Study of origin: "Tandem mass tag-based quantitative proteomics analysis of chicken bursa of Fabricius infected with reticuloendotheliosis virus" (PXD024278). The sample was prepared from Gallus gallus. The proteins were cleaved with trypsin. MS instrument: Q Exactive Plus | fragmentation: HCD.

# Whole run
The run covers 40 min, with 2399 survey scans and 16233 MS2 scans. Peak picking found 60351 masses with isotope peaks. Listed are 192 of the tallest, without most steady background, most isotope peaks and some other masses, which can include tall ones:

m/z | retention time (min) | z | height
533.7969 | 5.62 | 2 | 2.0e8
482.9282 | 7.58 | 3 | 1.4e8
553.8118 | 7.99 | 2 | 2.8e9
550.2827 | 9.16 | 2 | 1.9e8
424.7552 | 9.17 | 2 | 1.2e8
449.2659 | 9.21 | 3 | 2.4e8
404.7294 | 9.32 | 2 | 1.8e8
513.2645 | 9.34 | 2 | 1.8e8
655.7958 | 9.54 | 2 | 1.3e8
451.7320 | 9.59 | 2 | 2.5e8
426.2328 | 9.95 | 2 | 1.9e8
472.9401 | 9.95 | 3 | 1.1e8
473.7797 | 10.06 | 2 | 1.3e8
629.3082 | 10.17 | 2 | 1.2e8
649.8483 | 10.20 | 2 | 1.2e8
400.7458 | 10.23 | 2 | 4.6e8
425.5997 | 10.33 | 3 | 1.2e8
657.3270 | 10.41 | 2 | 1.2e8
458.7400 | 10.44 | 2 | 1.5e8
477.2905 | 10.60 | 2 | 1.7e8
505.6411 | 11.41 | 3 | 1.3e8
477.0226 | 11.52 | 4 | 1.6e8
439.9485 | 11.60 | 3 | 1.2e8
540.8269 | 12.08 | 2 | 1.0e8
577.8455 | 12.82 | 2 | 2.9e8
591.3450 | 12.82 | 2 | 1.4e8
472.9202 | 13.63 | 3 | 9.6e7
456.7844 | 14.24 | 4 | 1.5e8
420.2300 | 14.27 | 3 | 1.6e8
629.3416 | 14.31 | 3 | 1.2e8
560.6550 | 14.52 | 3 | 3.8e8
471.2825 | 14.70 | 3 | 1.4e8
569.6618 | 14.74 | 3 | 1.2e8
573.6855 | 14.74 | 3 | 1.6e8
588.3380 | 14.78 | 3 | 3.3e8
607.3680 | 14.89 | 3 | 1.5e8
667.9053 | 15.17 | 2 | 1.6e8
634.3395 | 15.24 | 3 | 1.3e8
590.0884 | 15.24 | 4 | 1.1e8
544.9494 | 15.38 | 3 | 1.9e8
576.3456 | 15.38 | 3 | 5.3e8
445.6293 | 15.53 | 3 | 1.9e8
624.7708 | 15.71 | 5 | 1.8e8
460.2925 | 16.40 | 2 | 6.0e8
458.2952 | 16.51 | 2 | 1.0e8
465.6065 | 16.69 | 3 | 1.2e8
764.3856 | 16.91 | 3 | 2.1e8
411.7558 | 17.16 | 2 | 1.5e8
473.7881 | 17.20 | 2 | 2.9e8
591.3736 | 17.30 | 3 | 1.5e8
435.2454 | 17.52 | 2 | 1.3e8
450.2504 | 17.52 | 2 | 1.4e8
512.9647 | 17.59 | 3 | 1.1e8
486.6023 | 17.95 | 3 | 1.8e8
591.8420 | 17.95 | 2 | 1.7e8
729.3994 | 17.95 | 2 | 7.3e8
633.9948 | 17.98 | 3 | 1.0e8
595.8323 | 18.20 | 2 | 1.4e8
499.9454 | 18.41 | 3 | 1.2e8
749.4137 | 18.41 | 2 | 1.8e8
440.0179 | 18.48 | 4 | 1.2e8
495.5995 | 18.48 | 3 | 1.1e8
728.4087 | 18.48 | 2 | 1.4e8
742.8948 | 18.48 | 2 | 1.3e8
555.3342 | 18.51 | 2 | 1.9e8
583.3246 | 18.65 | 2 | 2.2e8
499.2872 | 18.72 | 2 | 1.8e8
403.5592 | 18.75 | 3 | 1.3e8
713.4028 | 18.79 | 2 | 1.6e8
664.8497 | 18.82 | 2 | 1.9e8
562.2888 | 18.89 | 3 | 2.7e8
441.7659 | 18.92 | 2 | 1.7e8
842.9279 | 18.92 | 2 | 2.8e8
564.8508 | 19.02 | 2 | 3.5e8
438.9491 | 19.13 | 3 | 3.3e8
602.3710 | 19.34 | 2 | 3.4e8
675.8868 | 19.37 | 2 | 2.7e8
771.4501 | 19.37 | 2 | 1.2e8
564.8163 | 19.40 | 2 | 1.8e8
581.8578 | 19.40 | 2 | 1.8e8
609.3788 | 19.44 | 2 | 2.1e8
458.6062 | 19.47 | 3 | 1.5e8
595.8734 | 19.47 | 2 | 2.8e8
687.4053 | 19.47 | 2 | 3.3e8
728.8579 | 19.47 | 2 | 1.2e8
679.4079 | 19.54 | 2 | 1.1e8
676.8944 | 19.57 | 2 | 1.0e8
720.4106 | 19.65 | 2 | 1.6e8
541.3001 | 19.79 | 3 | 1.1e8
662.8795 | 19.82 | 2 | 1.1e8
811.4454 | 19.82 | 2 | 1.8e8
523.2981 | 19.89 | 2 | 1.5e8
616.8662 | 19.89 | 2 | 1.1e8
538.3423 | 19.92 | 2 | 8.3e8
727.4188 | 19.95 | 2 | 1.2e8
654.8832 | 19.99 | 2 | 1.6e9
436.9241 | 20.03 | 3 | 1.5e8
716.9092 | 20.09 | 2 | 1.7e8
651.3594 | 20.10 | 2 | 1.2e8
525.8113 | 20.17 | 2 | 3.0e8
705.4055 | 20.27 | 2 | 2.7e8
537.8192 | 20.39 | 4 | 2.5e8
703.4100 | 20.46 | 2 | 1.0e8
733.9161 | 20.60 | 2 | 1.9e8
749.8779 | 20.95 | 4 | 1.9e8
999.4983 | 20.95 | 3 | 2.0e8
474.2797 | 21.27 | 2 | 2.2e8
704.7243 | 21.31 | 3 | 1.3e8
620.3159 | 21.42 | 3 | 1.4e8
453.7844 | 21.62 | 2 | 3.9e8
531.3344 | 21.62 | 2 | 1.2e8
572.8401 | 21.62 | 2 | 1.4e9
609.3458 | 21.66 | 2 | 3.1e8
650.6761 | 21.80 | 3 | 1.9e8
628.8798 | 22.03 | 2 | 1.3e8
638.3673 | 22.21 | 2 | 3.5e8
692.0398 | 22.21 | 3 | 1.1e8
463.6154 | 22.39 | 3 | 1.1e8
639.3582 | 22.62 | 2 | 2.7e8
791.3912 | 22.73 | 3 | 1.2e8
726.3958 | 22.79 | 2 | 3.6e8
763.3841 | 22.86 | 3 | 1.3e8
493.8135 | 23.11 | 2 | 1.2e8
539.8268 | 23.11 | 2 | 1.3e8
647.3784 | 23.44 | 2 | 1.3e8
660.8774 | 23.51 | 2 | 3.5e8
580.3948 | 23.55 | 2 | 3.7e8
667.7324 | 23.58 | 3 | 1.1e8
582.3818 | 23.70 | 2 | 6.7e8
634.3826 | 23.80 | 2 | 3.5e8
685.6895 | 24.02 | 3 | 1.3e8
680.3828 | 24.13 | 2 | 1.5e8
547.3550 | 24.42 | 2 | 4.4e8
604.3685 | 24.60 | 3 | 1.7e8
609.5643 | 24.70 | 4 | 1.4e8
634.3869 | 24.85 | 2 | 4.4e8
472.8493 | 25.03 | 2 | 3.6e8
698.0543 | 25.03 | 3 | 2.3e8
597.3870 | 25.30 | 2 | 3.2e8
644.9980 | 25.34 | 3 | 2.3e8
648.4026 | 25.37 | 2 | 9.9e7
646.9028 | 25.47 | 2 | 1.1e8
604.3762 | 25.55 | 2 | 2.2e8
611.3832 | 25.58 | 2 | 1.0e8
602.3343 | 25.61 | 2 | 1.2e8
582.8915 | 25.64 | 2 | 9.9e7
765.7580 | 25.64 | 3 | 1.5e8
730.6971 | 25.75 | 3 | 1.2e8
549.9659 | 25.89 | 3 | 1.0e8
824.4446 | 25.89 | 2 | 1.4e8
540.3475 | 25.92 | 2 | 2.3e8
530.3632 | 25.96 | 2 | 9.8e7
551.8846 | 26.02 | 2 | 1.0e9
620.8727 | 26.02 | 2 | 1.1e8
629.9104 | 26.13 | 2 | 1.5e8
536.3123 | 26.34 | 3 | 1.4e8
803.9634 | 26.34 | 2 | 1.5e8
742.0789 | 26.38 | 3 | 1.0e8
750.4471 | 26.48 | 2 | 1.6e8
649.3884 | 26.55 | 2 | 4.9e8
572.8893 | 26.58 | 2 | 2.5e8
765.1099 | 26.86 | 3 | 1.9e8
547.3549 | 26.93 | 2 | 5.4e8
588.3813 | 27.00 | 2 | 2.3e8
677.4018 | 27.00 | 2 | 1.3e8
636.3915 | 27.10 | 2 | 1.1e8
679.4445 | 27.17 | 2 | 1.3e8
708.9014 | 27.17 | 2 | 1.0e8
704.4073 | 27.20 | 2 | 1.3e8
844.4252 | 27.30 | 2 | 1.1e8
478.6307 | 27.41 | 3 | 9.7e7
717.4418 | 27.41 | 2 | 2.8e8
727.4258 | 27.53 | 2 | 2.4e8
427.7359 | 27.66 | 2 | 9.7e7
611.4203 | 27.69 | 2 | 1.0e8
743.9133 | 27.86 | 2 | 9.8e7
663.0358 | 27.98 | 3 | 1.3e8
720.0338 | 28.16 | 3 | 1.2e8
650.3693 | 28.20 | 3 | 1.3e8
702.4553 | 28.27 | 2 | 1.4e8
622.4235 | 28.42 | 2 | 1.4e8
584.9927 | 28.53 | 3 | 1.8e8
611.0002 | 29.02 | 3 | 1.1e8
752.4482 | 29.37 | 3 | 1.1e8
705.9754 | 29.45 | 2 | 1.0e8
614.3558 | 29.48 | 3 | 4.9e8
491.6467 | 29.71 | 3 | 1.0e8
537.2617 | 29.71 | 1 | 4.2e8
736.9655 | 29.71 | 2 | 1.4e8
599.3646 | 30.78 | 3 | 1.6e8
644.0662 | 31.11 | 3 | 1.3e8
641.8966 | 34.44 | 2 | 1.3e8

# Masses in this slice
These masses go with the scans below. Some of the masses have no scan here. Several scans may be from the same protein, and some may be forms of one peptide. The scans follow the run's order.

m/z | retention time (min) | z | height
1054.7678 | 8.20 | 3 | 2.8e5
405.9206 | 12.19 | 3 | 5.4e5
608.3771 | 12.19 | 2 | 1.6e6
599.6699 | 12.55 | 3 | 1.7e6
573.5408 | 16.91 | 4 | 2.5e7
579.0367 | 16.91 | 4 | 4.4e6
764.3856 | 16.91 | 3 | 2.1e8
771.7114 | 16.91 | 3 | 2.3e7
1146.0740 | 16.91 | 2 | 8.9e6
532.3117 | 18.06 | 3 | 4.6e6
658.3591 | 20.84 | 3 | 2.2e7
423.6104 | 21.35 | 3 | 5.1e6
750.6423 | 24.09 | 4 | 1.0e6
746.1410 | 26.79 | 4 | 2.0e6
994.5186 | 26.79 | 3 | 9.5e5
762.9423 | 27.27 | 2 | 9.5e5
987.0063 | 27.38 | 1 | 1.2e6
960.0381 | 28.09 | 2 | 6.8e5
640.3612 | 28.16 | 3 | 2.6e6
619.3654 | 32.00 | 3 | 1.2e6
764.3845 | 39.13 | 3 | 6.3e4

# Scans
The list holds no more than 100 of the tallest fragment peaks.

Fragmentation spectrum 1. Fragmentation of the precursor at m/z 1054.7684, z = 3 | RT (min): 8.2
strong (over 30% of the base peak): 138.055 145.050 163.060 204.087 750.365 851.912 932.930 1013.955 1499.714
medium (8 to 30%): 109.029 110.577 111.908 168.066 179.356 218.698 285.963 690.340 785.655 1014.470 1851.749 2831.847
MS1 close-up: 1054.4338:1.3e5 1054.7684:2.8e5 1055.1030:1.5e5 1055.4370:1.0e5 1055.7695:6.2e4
Fragment annotation: no ion series assigned
Match: no reliable match

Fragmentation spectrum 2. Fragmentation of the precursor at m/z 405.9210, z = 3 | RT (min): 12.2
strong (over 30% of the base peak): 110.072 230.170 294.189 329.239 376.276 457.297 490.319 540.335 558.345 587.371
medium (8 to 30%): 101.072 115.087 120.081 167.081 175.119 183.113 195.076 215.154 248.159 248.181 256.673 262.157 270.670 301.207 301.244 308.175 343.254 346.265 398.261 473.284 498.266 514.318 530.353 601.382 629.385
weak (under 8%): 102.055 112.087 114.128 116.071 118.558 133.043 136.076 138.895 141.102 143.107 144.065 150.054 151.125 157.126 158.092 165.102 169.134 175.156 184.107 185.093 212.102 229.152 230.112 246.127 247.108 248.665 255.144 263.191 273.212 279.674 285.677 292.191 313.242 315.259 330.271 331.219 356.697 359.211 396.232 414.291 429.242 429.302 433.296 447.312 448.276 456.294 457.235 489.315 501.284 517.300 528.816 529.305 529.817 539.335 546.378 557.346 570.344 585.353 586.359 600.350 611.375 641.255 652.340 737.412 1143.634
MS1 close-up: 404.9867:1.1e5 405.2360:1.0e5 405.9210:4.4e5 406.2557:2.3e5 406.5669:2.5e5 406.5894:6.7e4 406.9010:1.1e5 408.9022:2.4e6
Fragment annotation: y1 +K[TMT6plex] (376.276) | y2 +N (490.319) | y3 +P (587.371) | y3^2 (294.189) | b1 +[TMT6plex]-V (329.239) | b2 +Q (457.297) | b3 +T (558.345) | b4 +A (629.385) | y3-17 (570.344) | y3-17^2 (285.677) | b3-18 (540.335) | b4-18 (611.375) | a1 (301.244) | a2 (429.302) | a3 (530.353) | int(PN-28) (184.107) | int(PN) (212.102) | int(QT) (230.112) | Imm-Q (101.072) | whole tag (230.170)
Match: [TMT6plex]-VQTAPNK[TMT6plex]
Confidence: firm
Source protein: Alanine--tRNA ligase (AARS1, A0A8V0ZSD4)

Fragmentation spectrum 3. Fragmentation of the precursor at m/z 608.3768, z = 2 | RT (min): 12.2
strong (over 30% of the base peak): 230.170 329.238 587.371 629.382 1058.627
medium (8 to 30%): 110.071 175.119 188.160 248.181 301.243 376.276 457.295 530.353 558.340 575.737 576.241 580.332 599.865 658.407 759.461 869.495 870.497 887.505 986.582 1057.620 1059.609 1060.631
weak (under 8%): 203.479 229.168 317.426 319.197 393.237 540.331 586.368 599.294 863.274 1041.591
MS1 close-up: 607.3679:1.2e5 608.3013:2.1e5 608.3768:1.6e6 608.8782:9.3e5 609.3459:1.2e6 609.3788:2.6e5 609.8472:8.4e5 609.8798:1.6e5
Same neutral mass as scan 2, at another charge and at about the same time. Shared peaks include scan 2's b1, b2, b3, b4, y1 and y3.
Fragment annotation: y1 +K[TMT6plex] (376.276) | y3 +PN (587.371) | y4 +A (658.407) | y5 +T (759.461) | y6 +Q (887.505) | b1 +[TMT6plex]-V (329.238) | b2 +Q (457.295) | b3 +T (558.340) | b4 +A (629.382) | y6-18 (869.495) | y6-17 (870.497) | b3-18 (540.331) | a1 (301.243) | a3 (530.353) | precursor-17^2 (599.865) | whole tag (230.170)
Match: [TMT6plex]-VQTAPNK[TMT6plex]
Confidence: firm
Source protein: Alanine--tRNA ligase (AARS1, A0A8V0ZSD4)

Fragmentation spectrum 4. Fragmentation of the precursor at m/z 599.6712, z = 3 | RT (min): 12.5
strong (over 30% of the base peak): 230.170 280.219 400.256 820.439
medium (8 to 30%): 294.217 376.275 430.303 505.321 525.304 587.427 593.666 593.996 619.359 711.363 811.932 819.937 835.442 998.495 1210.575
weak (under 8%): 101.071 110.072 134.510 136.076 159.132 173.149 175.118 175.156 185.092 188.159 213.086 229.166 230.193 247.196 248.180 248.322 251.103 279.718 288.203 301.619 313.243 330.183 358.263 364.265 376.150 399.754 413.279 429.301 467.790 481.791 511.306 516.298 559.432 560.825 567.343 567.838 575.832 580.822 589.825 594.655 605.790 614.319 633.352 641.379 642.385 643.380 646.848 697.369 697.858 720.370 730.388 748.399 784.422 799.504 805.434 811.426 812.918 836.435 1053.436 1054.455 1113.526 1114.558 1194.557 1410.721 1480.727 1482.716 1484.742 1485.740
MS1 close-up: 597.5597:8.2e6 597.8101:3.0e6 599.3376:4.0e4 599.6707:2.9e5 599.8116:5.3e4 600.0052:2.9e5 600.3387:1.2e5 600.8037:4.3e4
Fragment annotation: y1 +K[TMT6plex] (376.275) | y2 +E (505.321) | y3 +N (619.359) | y4 +E (748.399) | y5 +S (835.442) | y6 +Y (998.495) | y7 +D (1113.526) | y8 +P (1210.575) | y8^2 (605.790) | b1 +[TMT6plex]-K[TMT6plex] (587.427) | b1^2 (294.217) | b3 +PD (799.504) | b3^2 (400.256) | b4^2 +Y (481.791) | b5^2 +S (525.304) | b6^2 +E (589.825) | b7^2 +N (646.848) | b8^2 +E (711.363) | y1-18 (358.263) | y4-18 (730.388) | b5-18^2 (516.298) | b6-18^2 (580.822) | a1 (559.432) | precursor-18^3 (593.666) | precursor-17^3 (593.996) | int(PD-28) (185.092) | int(PD) (213.086) | int(YS) (251.103) | int(PDY) (376.150) | Imm-Y (136.076) | whole tag (230.170)
Match: [TMT6plex]-K[TMT6plex]PDYSENEK[TMT6plex]
Confidence: firm
Source protein: CWF19-like protein 2 (CWF19L2, A0A8V0XJ94)

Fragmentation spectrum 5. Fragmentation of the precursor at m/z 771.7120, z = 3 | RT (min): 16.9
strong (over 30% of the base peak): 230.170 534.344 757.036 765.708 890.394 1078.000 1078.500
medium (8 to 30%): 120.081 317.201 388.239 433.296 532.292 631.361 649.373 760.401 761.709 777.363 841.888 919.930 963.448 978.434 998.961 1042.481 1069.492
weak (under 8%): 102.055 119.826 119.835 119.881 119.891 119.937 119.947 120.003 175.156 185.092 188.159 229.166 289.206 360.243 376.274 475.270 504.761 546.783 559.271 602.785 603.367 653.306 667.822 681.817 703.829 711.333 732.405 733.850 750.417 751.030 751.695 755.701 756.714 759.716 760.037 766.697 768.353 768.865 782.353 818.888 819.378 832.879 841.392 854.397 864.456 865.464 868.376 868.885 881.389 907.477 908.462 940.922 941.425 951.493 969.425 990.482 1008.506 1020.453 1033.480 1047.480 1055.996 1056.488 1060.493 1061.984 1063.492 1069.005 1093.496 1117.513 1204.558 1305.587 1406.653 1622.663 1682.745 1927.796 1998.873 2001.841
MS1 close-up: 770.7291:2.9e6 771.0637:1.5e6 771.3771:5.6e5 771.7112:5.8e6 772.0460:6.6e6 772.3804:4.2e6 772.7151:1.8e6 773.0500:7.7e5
Fragment annotation: no ion series assigned
Match: no reliable match

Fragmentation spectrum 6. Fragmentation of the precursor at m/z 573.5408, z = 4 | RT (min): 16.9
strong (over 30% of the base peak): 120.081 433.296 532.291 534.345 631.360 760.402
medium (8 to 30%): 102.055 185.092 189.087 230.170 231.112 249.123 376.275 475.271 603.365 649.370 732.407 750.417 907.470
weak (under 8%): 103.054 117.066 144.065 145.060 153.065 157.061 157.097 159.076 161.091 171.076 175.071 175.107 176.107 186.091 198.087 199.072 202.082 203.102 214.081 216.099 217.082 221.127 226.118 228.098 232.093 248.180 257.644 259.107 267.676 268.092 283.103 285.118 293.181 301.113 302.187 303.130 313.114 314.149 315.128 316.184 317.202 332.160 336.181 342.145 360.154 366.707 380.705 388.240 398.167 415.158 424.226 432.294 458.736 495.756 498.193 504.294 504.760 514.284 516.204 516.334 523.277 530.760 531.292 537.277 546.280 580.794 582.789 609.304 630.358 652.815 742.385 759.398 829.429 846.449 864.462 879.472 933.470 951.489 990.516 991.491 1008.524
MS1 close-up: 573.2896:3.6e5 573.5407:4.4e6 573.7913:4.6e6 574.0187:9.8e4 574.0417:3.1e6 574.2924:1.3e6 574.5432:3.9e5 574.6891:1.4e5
Fragment annotation: y1 +K[TMT6plex] (376.275) | y2 +G (433.296) | y3 +T (534.345) | y3^2 (267.676) | y4 +D (649.370) | y5 +T (750.417) | y6 +N (864.462) | y7 +S (951.489) | b1 +[TMT6plex]-S (317.202) | b2 +A (388.240) | b3 +S (475.271) | b4 +G (532.291) | b5 +V (631.360) | b6 +E (760.402) | b7 +F (907.470) | b8 +T (1008.524) | y3-18 (516.334) | y4-18^2 (316.184) | y5-18 (732.407) | y5-18^2 (366.707) | y6-18 (846.449) | y6-17^2 (424.226) | y10-18^2 (582.789) | b4-18 (514.284) | b6-18 (742.385) | b8-18 (990.516) | a4 (504.294) | a5 (603.365) | a7 (879.472) | int(SG-28) (117.066) | int(SG) (145.060) | int(SS-18) (157.061) | int(GV) (157.097) | int(AS) (159.076) | int(TS-28) (161.091) | int(TS-18) (171.076) | int(SS) (175.071) | int(TT-28) (175.107) | int(TT-18) (185.092) | int(TS) (189.087) | int(NT-18) (198.087) | int(TD-18) (199.072) | int(SN) (202.082) | int(TT) (203.102) | int(SGS-18) (214.081) | int(NT) (216.099) | int(TD) (217.082) | int(FT-28) (221.127) | int(FT-18) (231.112) | int(SGS) (232.093) | int(FT) (249.123) | int(SNT-18) (285.118) | int(SNT) (303.130) | Imm-E (102.055) | Imm-F (120.081) | whole tag (230.170)
Match: [TMT6plex]-SASGVEFTTSGSSNTDTGK[TMT6plex]
Confidence: firm
Source protein: Non-selective voltage-gated ion channel VDAC2 (VDAC2, A0A8V0ZV58)

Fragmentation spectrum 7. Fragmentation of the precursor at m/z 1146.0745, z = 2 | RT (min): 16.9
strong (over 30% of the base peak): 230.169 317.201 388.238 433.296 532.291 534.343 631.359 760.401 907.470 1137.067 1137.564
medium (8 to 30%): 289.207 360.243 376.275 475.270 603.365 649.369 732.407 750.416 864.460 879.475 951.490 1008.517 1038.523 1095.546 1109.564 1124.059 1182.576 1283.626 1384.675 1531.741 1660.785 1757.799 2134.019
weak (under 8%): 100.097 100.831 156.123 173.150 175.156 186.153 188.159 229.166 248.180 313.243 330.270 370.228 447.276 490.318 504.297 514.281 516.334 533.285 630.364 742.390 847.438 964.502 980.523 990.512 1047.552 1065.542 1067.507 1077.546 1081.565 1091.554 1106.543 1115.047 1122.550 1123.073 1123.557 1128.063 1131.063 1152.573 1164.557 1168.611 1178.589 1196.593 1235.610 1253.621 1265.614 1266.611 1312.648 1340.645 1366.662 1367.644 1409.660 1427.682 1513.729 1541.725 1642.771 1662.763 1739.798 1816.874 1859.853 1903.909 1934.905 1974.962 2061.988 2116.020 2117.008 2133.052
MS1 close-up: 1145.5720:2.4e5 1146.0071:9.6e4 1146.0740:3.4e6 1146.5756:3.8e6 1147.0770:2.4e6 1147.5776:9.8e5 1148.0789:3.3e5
Same neutral mass as scan 6, in a different charge state and at about the same time. Recurring here: scan 6's b8, y1, y2, y3, y4, y5, y6 and y7.
Fragment annotation: y1 +K[TMT6plex] (376.275) | y2 +G (433.296) | y3 +T (534.343) | y4 +D (649.369) | y5 +T (750.416) | y6 +N (864.460) | y7 +S (951.490) | y8 +S (1038.523) | y9 +G (1095.546) | y10 +S (1182.576) | y11 +T (1283.626) | y12 +T (1384.675) | y13 +F (1531.741) | y14 +E (1660.785) | y16 +GV (1816.874) | y17 +S (1903.909) | b1 +[TMT6plex]-S (317.201) | b2 +A (388.238) | b3 +S (475.270) | b4 +G (532.291) | b5 +V (631.359) | b6 +E (760.401) | b7 +F (907.470) | b8 +T (1008.517) | b9 +T (1109.564) | b10 +S (1196.593) | b11 +G (1253.621) | b12 +S (1340.645) | b13 +S (1427.682) | b14 +N (1541.725) | b15 +T (1642.771) | b16 +D (1757.799) | y3-18 (516.334) | y5-18 (732.407) | y6-17 (847.438) | y10-18 (1164.557) | y11-18 (1265.614) | y12-18 (1366.662) | y12-17 (1367.644) | y13-18 (1513.729) | b2-18 (370.228) | b4-18 (514.281) | b6-18 (742.390) | b8-18 (990.512) | b9-18 (1091.554) | b10-18 (1178.589) | b11-18 (1235.610) | b13-18 (1409.660) | b16-18 (1739.798) | a1 (289.207) | a2 (360.243) | a3 (447.276) | a4 (504.297) | a5 (603.365) | a7 (879.475) | a8 (980.523) | a9 (1081.565) | a12 (1312.648) | precursor-18^2 (1137.067) | precursor-17^2 (1137.564) | whole tag (230.169) | y11-18 iso1 (1266.611)
Match: [TMT6plex]-SASGVEFTTSGSSNTDTGK[TMT6plex]
Confidence: firm
Source protein: Non-selective voltage-gated ion channel VDAC2 (VDAC2, A0A8V0ZV58)

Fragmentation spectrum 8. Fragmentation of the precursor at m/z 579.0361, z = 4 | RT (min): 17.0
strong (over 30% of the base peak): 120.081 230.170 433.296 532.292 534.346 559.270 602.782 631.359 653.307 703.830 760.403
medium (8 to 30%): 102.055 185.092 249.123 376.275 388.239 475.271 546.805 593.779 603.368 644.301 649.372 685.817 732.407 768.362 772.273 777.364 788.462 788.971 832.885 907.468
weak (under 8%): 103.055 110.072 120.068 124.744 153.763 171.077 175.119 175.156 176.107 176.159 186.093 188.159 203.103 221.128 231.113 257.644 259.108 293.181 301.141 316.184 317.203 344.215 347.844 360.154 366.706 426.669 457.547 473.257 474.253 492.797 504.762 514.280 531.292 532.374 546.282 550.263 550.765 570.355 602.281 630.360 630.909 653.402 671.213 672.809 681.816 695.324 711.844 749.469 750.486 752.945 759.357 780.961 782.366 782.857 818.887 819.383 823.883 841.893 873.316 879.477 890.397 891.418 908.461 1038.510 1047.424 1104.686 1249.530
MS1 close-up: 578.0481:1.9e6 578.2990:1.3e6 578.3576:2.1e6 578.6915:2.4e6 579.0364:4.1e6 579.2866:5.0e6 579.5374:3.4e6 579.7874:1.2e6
Fragment annotation: no ion series assigned
Match: none found

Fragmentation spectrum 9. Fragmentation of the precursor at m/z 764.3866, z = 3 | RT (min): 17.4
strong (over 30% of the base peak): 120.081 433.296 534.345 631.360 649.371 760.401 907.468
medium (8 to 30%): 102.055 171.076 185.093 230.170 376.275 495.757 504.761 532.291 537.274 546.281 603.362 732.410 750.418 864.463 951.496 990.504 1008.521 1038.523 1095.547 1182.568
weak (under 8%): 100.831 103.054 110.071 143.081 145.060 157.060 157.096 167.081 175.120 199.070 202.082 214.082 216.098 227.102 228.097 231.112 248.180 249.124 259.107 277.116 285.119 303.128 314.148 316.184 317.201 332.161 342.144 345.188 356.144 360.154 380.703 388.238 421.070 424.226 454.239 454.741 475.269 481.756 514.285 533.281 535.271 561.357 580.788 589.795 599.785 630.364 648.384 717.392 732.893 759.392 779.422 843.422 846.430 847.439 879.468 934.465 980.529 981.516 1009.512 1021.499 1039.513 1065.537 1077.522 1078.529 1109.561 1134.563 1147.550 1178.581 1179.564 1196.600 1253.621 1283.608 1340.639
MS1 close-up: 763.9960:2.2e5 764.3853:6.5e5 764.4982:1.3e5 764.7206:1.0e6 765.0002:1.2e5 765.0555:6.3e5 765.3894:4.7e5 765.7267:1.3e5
Same neutral mass as scan 7, at another charge. The peaks in common include that scan's y4, y5, y6, y7, y8, y9, y10 and y11.
Fragment annotation: y1 +K[TMT6plex] (376.275) | y2 +G (433.296) | y3 +T (534.345) | y4 +D (649.371) | y5 +T (750.418) | y6 +N (864.463) | y7 +S (951.496) | y8 +S (1038.523) | y9 +G (1095.547) | y10 +S (1182.568) | y11 +T (1283.608) | b1 +[TMT6plex]-S (317.201) | b2 +A (388.238) | b3 +S (475.269) | b4 +G (532.291) | b5 +V (631.360) | b6 +E (760.401) | b7 +F (907.468) | b8 +T (1008.521) | b9 +T (1109.561) | b10 +S (1196.600) | b11 +G (1253.621) | b12 +S (1340.639) | y4-18^2 (316.184) | y5-18 (732.410) | y6-17 (847.439) | y6-17^2 (424.226) | y7-17 (934.465) | y8-17 (1021.499) | y9-18 (1077.522) | y9-17 (1078.529) | b4-18 (514.285) | b8-18 (990.504) | b10-18 (1178.581) | a5 (603.362) | a7 (879.468) | int(SG) (145.060) | int(GV) (157.096) | int(SN) (202.082) | int(NT) (216.098) | int(FT-18) (231.112) | int(FT) (249.124) | int(EF-18) (259.107) | int(EF) (277.116) | int(SNT-18) (285.119) | int(SNT) (303.128) | Imm-E (102.055) | Imm-F (120.081) | whole tag (230.170)
Match: [TMT6plex]-SASGVEFTTSGSSNTDTGK[TMT6plex]
Confidence: firm
Source protein: Non-selective voltage-gated ion channel VDAC2 (VDAC2, A0A8V0ZV58)

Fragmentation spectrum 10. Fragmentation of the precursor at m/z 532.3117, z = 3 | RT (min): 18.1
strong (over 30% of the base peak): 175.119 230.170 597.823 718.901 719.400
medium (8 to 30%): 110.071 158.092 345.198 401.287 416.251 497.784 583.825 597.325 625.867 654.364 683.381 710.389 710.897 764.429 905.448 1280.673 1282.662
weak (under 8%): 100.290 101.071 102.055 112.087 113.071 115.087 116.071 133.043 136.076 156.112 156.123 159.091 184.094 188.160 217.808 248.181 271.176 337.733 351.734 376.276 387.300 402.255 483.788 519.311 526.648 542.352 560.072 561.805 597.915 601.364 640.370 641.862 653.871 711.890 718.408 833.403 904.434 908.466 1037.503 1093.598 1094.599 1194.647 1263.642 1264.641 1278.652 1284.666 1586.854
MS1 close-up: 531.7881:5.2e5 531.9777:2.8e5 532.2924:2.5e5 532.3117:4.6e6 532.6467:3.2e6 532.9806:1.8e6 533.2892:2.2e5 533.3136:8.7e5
Fragment annotation: y1 +R (175.119) | y3 +II (401.287) | y5 +AE (601.364) | y6 +Y (764.429) | y8^2 +K[TMT6plex]E (625.867) | b1 +[TMT6plex]-D (345.198) | b2^2 +K[TMT6plex] (351.734) | b3^2 +E (416.251) | b4^2 +Y (497.784) | b6 +AE (1194.647) | b6^2 (597.823) | b7^2 +I (654.364) | b8^2 +I (710.897) | y1-17 (158.092) | y2-17 (271.176) | Imm-E (102.055) | Imm-R-17 (112.087) | Imm-Y (136.076) | whole tag (230.170)
Match: [TMT6plex]-DK[TMT6plex]EYAEIIR
Confidence: firm
Source protein: E2 ubiquitin-conjugating enzyme (RCJMB04_34a5, Q5ZHR6)

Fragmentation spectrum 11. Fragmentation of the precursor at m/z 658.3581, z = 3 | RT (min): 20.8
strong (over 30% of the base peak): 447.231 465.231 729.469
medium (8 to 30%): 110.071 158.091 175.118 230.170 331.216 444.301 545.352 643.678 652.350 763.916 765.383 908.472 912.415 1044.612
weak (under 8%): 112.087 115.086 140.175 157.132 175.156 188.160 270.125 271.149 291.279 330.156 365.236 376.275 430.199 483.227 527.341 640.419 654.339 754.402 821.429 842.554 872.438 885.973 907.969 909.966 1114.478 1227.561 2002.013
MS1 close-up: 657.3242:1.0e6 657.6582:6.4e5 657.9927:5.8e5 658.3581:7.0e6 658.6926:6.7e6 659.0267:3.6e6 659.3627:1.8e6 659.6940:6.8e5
Fragment annotation: y1 +R (175.118) | y4 +NTG (447.231) | y6^2 +PD (330.156) | y8 +GR (872.438) | y9^2 +G (465.231) | y15^2 (765.383) | b1 +[TMT6plex]-T (331.216) | b2 +I (444.301) | b3 +T (545.352) | b5 +LA (729.469) | b6 +L (842.554) | b8 +SD (1044.612) | b13^2 (763.916) | y1-17 (158.091) | y4-17 (430.199) | y9-17 (912.415) | y11-17 (1114.478) | y12-17 (1227.561) | b3-18 (527.341) | b4-18 (640.419) | precursor-18^3 (652.350) | int(GGR) (271.149) | int(RPDN) (483.227) | Imm-R-17 (112.087) | whole tag (230.170)
Match: [TMT6plex]-TITLALSDGGRPDNTGR
Confidence: firm
Source protein: Alanine--tRNA ligase (AARS1, A0A8V0ZSD4)

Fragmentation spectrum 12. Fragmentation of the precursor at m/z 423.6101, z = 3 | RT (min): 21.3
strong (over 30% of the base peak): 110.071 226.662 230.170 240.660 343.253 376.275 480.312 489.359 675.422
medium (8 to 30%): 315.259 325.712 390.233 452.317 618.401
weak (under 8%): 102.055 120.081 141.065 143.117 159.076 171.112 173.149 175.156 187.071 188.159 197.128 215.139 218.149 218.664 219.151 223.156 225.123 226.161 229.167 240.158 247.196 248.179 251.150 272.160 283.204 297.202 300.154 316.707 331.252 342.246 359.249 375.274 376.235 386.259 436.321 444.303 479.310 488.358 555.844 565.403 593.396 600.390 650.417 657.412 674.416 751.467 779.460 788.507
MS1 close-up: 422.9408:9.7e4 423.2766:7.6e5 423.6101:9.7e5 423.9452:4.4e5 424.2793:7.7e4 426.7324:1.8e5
Fragment annotation: y1 +K[TMT6plex] (376.275) | y2 +L (489.359) | y3 +E (618.401) | y4 +G (675.422) | y5 +L (788.507) | b1 +[TMT6plex]-L (343.253) | b2 +H (480.312) | b2^2 (240.660) | b3 +L (593.396) | b3^2 (297.202) | b4 +G (650.417) | b4^2 (325.712) | b5 +E (779.460) | b5^2 (390.233) | y1-17 (359.249) | y3-18 (600.390) | y4-18 (657.412) | b4-18^2 (316.707) | a1 (315.259) | a2 (452.317) | a3 (565.403) | a5 (751.467) | int(LG-28) (143.117) | int(GE-28) (159.076) | int(LG) (171.112) | int(GE) (187.071) | int(HL-28) (223.156) | int(HL) (251.150) | int(LGE) (300.154) | Imm-E (102.055) | Imm-H (110.071) | whole tag (230.170)
Match: [TMT6plex]-LHLGELK[TMT6plex] picked at isotope +1
Confidence: firm
Source protein: Alanine--tRNA ligase (AARS1, A0A8V0ZSD4)

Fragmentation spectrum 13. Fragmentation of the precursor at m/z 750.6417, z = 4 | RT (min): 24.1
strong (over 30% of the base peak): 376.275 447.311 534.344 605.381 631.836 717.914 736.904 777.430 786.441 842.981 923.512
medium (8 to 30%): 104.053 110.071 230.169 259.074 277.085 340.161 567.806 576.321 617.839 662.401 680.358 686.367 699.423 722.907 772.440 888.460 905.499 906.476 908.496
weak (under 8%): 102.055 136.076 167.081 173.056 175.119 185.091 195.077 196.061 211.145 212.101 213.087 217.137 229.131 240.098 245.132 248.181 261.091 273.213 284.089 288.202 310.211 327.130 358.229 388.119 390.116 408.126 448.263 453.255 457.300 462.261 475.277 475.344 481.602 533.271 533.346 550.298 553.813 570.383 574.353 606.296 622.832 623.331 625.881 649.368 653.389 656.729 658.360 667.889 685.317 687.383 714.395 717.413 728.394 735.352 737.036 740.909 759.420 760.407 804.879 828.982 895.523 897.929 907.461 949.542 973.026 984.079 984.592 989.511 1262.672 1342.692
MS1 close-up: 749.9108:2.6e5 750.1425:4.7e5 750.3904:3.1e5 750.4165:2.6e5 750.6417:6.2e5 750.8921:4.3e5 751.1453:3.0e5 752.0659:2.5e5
Fragment annotation: y1 +K[TMT6plex] (376.275) | y2 +A (447.311) | y3 +S (534.344) | y4 +A (605.381) | y5 +G (662.401) | y6 +N[Deamidated] (777.430) | y7 +E (906.476) | b1 +[TMT6plex]-Q (358.229) | b2 +V (457.300) | b3 +I (570.383) | b4 +E (699.423) | b6 +SH (923.512) | b6^2 (462.261) | b8^2 +PN (567.806) | b9 +Q (1262.672) | b9^2 (631.836) | b10^2 +P (680.358) | b11^2 +L (736.904) | b13^2 +VI (842.981) | b14^2 +M (908.496) | b15^2 +E (973.026) | y6-18 (759.420) | y6-17 (760.407) | y7-18 (888.460) | y8-64 (989.511) | b6-18 (905.499) | b6-18^2 (453.255) | b9-18^2 (622.832) | b9-17^2 (623.331) | b10-17 (1342.692) | b11-17^2 (728.394) | a6 (895.523) | int(N[Deamidated]G) (173.056) | int(PL) (211.145) | int(PN) (212.101) | int(IM-28) (217.137) | int(IM) (245.132) | int(EM[Oxidation]-18) (259.074) | int(ME) (261.091) | int(EM[Oxidation]) (277.085) | int(PLV) (310.211) | int(PNQ) (340.161) | int(MEM[Oxidation]-18) (390.116) | int(MEM[Oxidation]) (408.126) | int(PNQPL) (550.298) | int(PNQPLV) (649.368) | Imm-E (102.055) | Imm-M (104.053) | Imm-H (110.071) | whole tag (230.169)
Match: [TMT6plex]-QVIESHPNQPLVIMEM[Oxidation]EN[Deamidated]GASAK[TMT6plex] picked at isotope +2
Confidence: good
Source protein: Alanine--tRNA ligase (AARS1, A0A8V0ZSD4)

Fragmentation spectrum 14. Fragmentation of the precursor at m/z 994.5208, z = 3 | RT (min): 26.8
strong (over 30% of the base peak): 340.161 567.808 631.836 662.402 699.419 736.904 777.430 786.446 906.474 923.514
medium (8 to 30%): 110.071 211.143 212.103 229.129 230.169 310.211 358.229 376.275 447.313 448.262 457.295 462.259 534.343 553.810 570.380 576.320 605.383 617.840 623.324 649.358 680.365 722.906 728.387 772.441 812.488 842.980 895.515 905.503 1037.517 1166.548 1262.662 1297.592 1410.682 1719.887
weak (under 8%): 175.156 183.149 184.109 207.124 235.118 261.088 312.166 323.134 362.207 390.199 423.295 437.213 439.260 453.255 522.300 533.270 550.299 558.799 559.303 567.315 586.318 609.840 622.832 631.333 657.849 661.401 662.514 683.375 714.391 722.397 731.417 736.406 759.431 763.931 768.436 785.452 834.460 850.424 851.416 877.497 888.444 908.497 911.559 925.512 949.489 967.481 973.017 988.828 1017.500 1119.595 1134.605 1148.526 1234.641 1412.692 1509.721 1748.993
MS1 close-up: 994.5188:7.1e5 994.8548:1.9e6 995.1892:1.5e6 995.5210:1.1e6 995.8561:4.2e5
Fragment annotation: y1 +K[TMT6plex] (376.275) | y2 +A (447.313) | y3 +S (534.343) | y4 +A (605.383) | y5 +G (662.402) | y6 +N[Deamidated] (777.430) | y7 +E (906.474) | y8 +M (1037.517) | y9 +E (1166.548) | y10 +M (1297.592) | y11 +I (1410.682) | y14 +PLV (1719.887) | b1 +[TMT6plex]-Q (358.229) | b2 +V (457.295) | b3 +I (570.380) | b4 +E (699.419) | b5 +S (786.446) | b6 +H (923.514) | b6^2 (462.259) | b8 +PN (1134.605) | b8^2 (567.808) | b9 +Q (1262.662) | b9^2 (631.836) | b10^2 +P (680.365) | b11^2 +L (736.904) | b13^2 +VI (842.980) | b14^2 +M (908.497) | b15^2 +E (973.017) | y9-18 (1148.526) | b5-18 (768.436) | b6-18 (905.503) | b6-18^2 (453.255) | b8-18^2 (558.799) | b8-17^2 (559.303) | b9-18^2 (622.832) | b9-17^2 (623.324) | b11-17^2 (728.387) | b13-17^2 (834.460) | a6 (895.515) | precursor-17^3 (988.828) | int(PL-28) (183.149) | int(PN-28) (184.109) | int(HP-28) (207.124) | int(PL) (211.143) | int(PN) (212.103) | int(HP) (235.118) | int(ME) (261.088) | int(PLV) (310.211) | int(PNQ) (340.161) | int(PLVI) (423.295) | int(PNQP) (437.213) | int(PNQPL) (550.299) | int(PLVIME) (683.375) | Imm-H (110.071) | whole tag (230.169)
Match: [TMT6plex]-QVIESHPNQPLVIMEMEN[Deamidated]GASAK[TMT6plex]
Confidence: firm
Source protein: Alanine--tRNA ligase (AARS1, A0A8V0ZSD4)

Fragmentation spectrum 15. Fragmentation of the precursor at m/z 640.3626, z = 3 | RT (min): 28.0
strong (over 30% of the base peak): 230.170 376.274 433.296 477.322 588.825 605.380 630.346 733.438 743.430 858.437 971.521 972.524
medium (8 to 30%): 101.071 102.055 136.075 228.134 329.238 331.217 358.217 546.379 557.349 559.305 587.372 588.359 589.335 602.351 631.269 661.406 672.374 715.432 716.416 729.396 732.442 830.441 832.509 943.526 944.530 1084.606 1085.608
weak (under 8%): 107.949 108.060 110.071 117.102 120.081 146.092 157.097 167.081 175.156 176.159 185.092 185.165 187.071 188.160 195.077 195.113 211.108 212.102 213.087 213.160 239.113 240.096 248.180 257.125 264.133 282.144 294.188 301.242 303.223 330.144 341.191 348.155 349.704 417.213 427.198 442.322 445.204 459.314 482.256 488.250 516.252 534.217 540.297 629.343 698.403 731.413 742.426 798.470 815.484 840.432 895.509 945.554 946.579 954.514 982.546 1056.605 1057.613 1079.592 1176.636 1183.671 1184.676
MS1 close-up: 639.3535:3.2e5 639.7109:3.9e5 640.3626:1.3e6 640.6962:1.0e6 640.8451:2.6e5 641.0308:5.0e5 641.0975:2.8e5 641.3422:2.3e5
Fragment annotation: y1 +K[TMT6plex] (376.274) | y2 +G (433.296) | y3 +L (546.379) | y4 +D (661.406) | y5 +A (732.442) | y6 +Y (895.509) | y7 +S (982.546) | y8 +P (1079.592) | y8^2 (540.297) | y9 +P (1176.636) | y9^2 (588.825) | b1 +[TMT6plex]-T (331.217) | b3 +PM (559.305) | b4 +A (630.346) | b5 +I (743.430) | y11-17^2 (672.374) | a1 (303.223) | a4 (602.351) | a5 (715.432) | int(PPS-18) (264.133) | int(PPS) (282.144) | int(PSY-18) (330.144) | int(PSY) (348.155) | int(PPSY) (445.204) | int(PSYAD) (534.217) | int(PPSYAD) (631.269) | Imm-Y (136.075) | whole tag (230.170)
Match: [TMT6plex]-TPMAIPPSYADLGK[TMT6plex]
Confidence: firm
Source protein: Non-selective voltage-gated ion channel VDAC2 (VDAC2, A0A8V0ZV58)
Probably mixed in: [TMT6plex]-VLDDGELLVQQTK[TMT6plex] [z=3] - b2 (442.322) | y2 (477.322) | b3 (557.349) | y3 (605.380) | b5 (729.396) | y4 (733.438) | y5 (832.509) | b6 (858.437) | b7 (971.521) | b8 (1084.606) | b9 (1183.671)

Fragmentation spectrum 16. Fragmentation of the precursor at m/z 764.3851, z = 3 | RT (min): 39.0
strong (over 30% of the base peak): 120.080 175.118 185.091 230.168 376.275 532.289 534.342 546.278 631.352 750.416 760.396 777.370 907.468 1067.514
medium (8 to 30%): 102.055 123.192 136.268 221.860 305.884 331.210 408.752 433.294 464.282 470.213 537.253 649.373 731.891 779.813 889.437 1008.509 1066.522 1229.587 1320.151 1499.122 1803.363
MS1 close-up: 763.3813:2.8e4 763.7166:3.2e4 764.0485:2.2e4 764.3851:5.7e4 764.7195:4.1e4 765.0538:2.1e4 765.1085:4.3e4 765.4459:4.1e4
The same neutral mass as scan 6, in a different charge state, but 22 min later. Shared peaks include that scan's b6, b7, b8, y1, y2, y3, y4 and y5.
Fragment annotation: y1 +K[TMT6plex] (376.275) | y2 +G (433.294) | y3 +T (534.342) | y4 +D (649.373) | y5 +T (750.416) | b4 (532.289) | b5 +V (631.352) | b6 +E (760.396) | b7 +F (907.468) | b8 +T (1008.509) | Imm-E (102.055) | Imm-F (120.080) | whole tag (230.168)
Match: [TMT6plex]-SASGVEFTTSGSSNTDTGK[TMT6plex]
Confidence: firm
Source protein: Non-selective voltage-gated ion channel VDAC2 (VDAC2, A0A8V0ZV58)

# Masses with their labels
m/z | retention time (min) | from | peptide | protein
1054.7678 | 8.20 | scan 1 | unlabelled | -
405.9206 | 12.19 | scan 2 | [TMT6plex]-VQTAPNK[TMT6plex] | AARS1
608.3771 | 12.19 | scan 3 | [TMT6plex]-VQTAPNK[TMT6plex] | AARS1
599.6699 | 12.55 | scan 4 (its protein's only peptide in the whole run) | [TMT6plex]-K[TMT6plex]PDYSENEK[TMT6plex] | CWF19L2 (rests on one peptide)
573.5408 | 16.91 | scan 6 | [TMT6plex]-SASGVEFTTSGSSNTDTGK[TMT6plex] | VDAC2
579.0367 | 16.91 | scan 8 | unlabelled | -
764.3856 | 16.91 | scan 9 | [TMT6plex]-SASGVEFTTSGSSNTDTGK[TMT6plex] | VDAC2
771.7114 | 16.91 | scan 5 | unlabelled | -
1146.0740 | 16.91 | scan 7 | [TMT6plex]-SASGVEFTTSGSSNTDTGK[TMT6plex] | VDAC2
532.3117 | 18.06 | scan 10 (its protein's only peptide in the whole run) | [TMT6plex]-DK[TMT6plex]EYAEIIR | E2 ubiquitin-conjugating enzyme (Q5ZHR6) (rests on one peptide)
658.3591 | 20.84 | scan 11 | [TMT6plex]-TITLALSDGGRPDNTGR | AARS1
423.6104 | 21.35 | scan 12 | [TMT6plex]-LHLGELK[TMT6plex] picked at isotope +1 | AARS1
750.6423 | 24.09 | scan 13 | [TMT6plex]-QVIESHPNQPLVIMEM[Oxidation]EN[Deamidated]GASAK[TMT6plex] picked at isotope +2 | AARS1
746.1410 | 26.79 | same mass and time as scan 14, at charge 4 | [TMT6plex]-QVIESHPNQPLVIMEMEN[Deamidated]GASAK[TMT6plex] | AARS1
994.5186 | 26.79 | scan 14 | [TMT6plex]-QVIESHPNQPLVIMEMEN[Deamidated]GASAK[TMT6plex] | AARS1
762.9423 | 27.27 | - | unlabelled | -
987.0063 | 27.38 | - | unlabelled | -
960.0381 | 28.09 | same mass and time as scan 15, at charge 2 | [TMT6plex]-TPMAIPPSYADLGK[TMT6plex] | VDAC2
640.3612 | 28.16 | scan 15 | [TMT6plex]-TPMAIPPSYADLGK[TMT6plex] | VDAC2
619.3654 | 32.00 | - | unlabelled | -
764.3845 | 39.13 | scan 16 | [TMT6plex]-SASGVEFTTSGSSNTDTGK[TMT6plex] | VDAC2

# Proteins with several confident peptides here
- Scans 2, 3, 11, 12, 13 and 14: 4 peptides of Alanine--tRNA ligase (AARS1, A0A8V0ZSD4). These scans cover residues 304-320, 831-837, 895-917 and 1009-1015 of its 1016 residues.
- Scans 6, 7, 9, 15 and 16: 2 peptides of Non-selective voltage-gated ion channel VDAC2 (VDAC2, A0A8V0ZV58). These scans cover residues 32-45 and 68-86 of its 316 residues.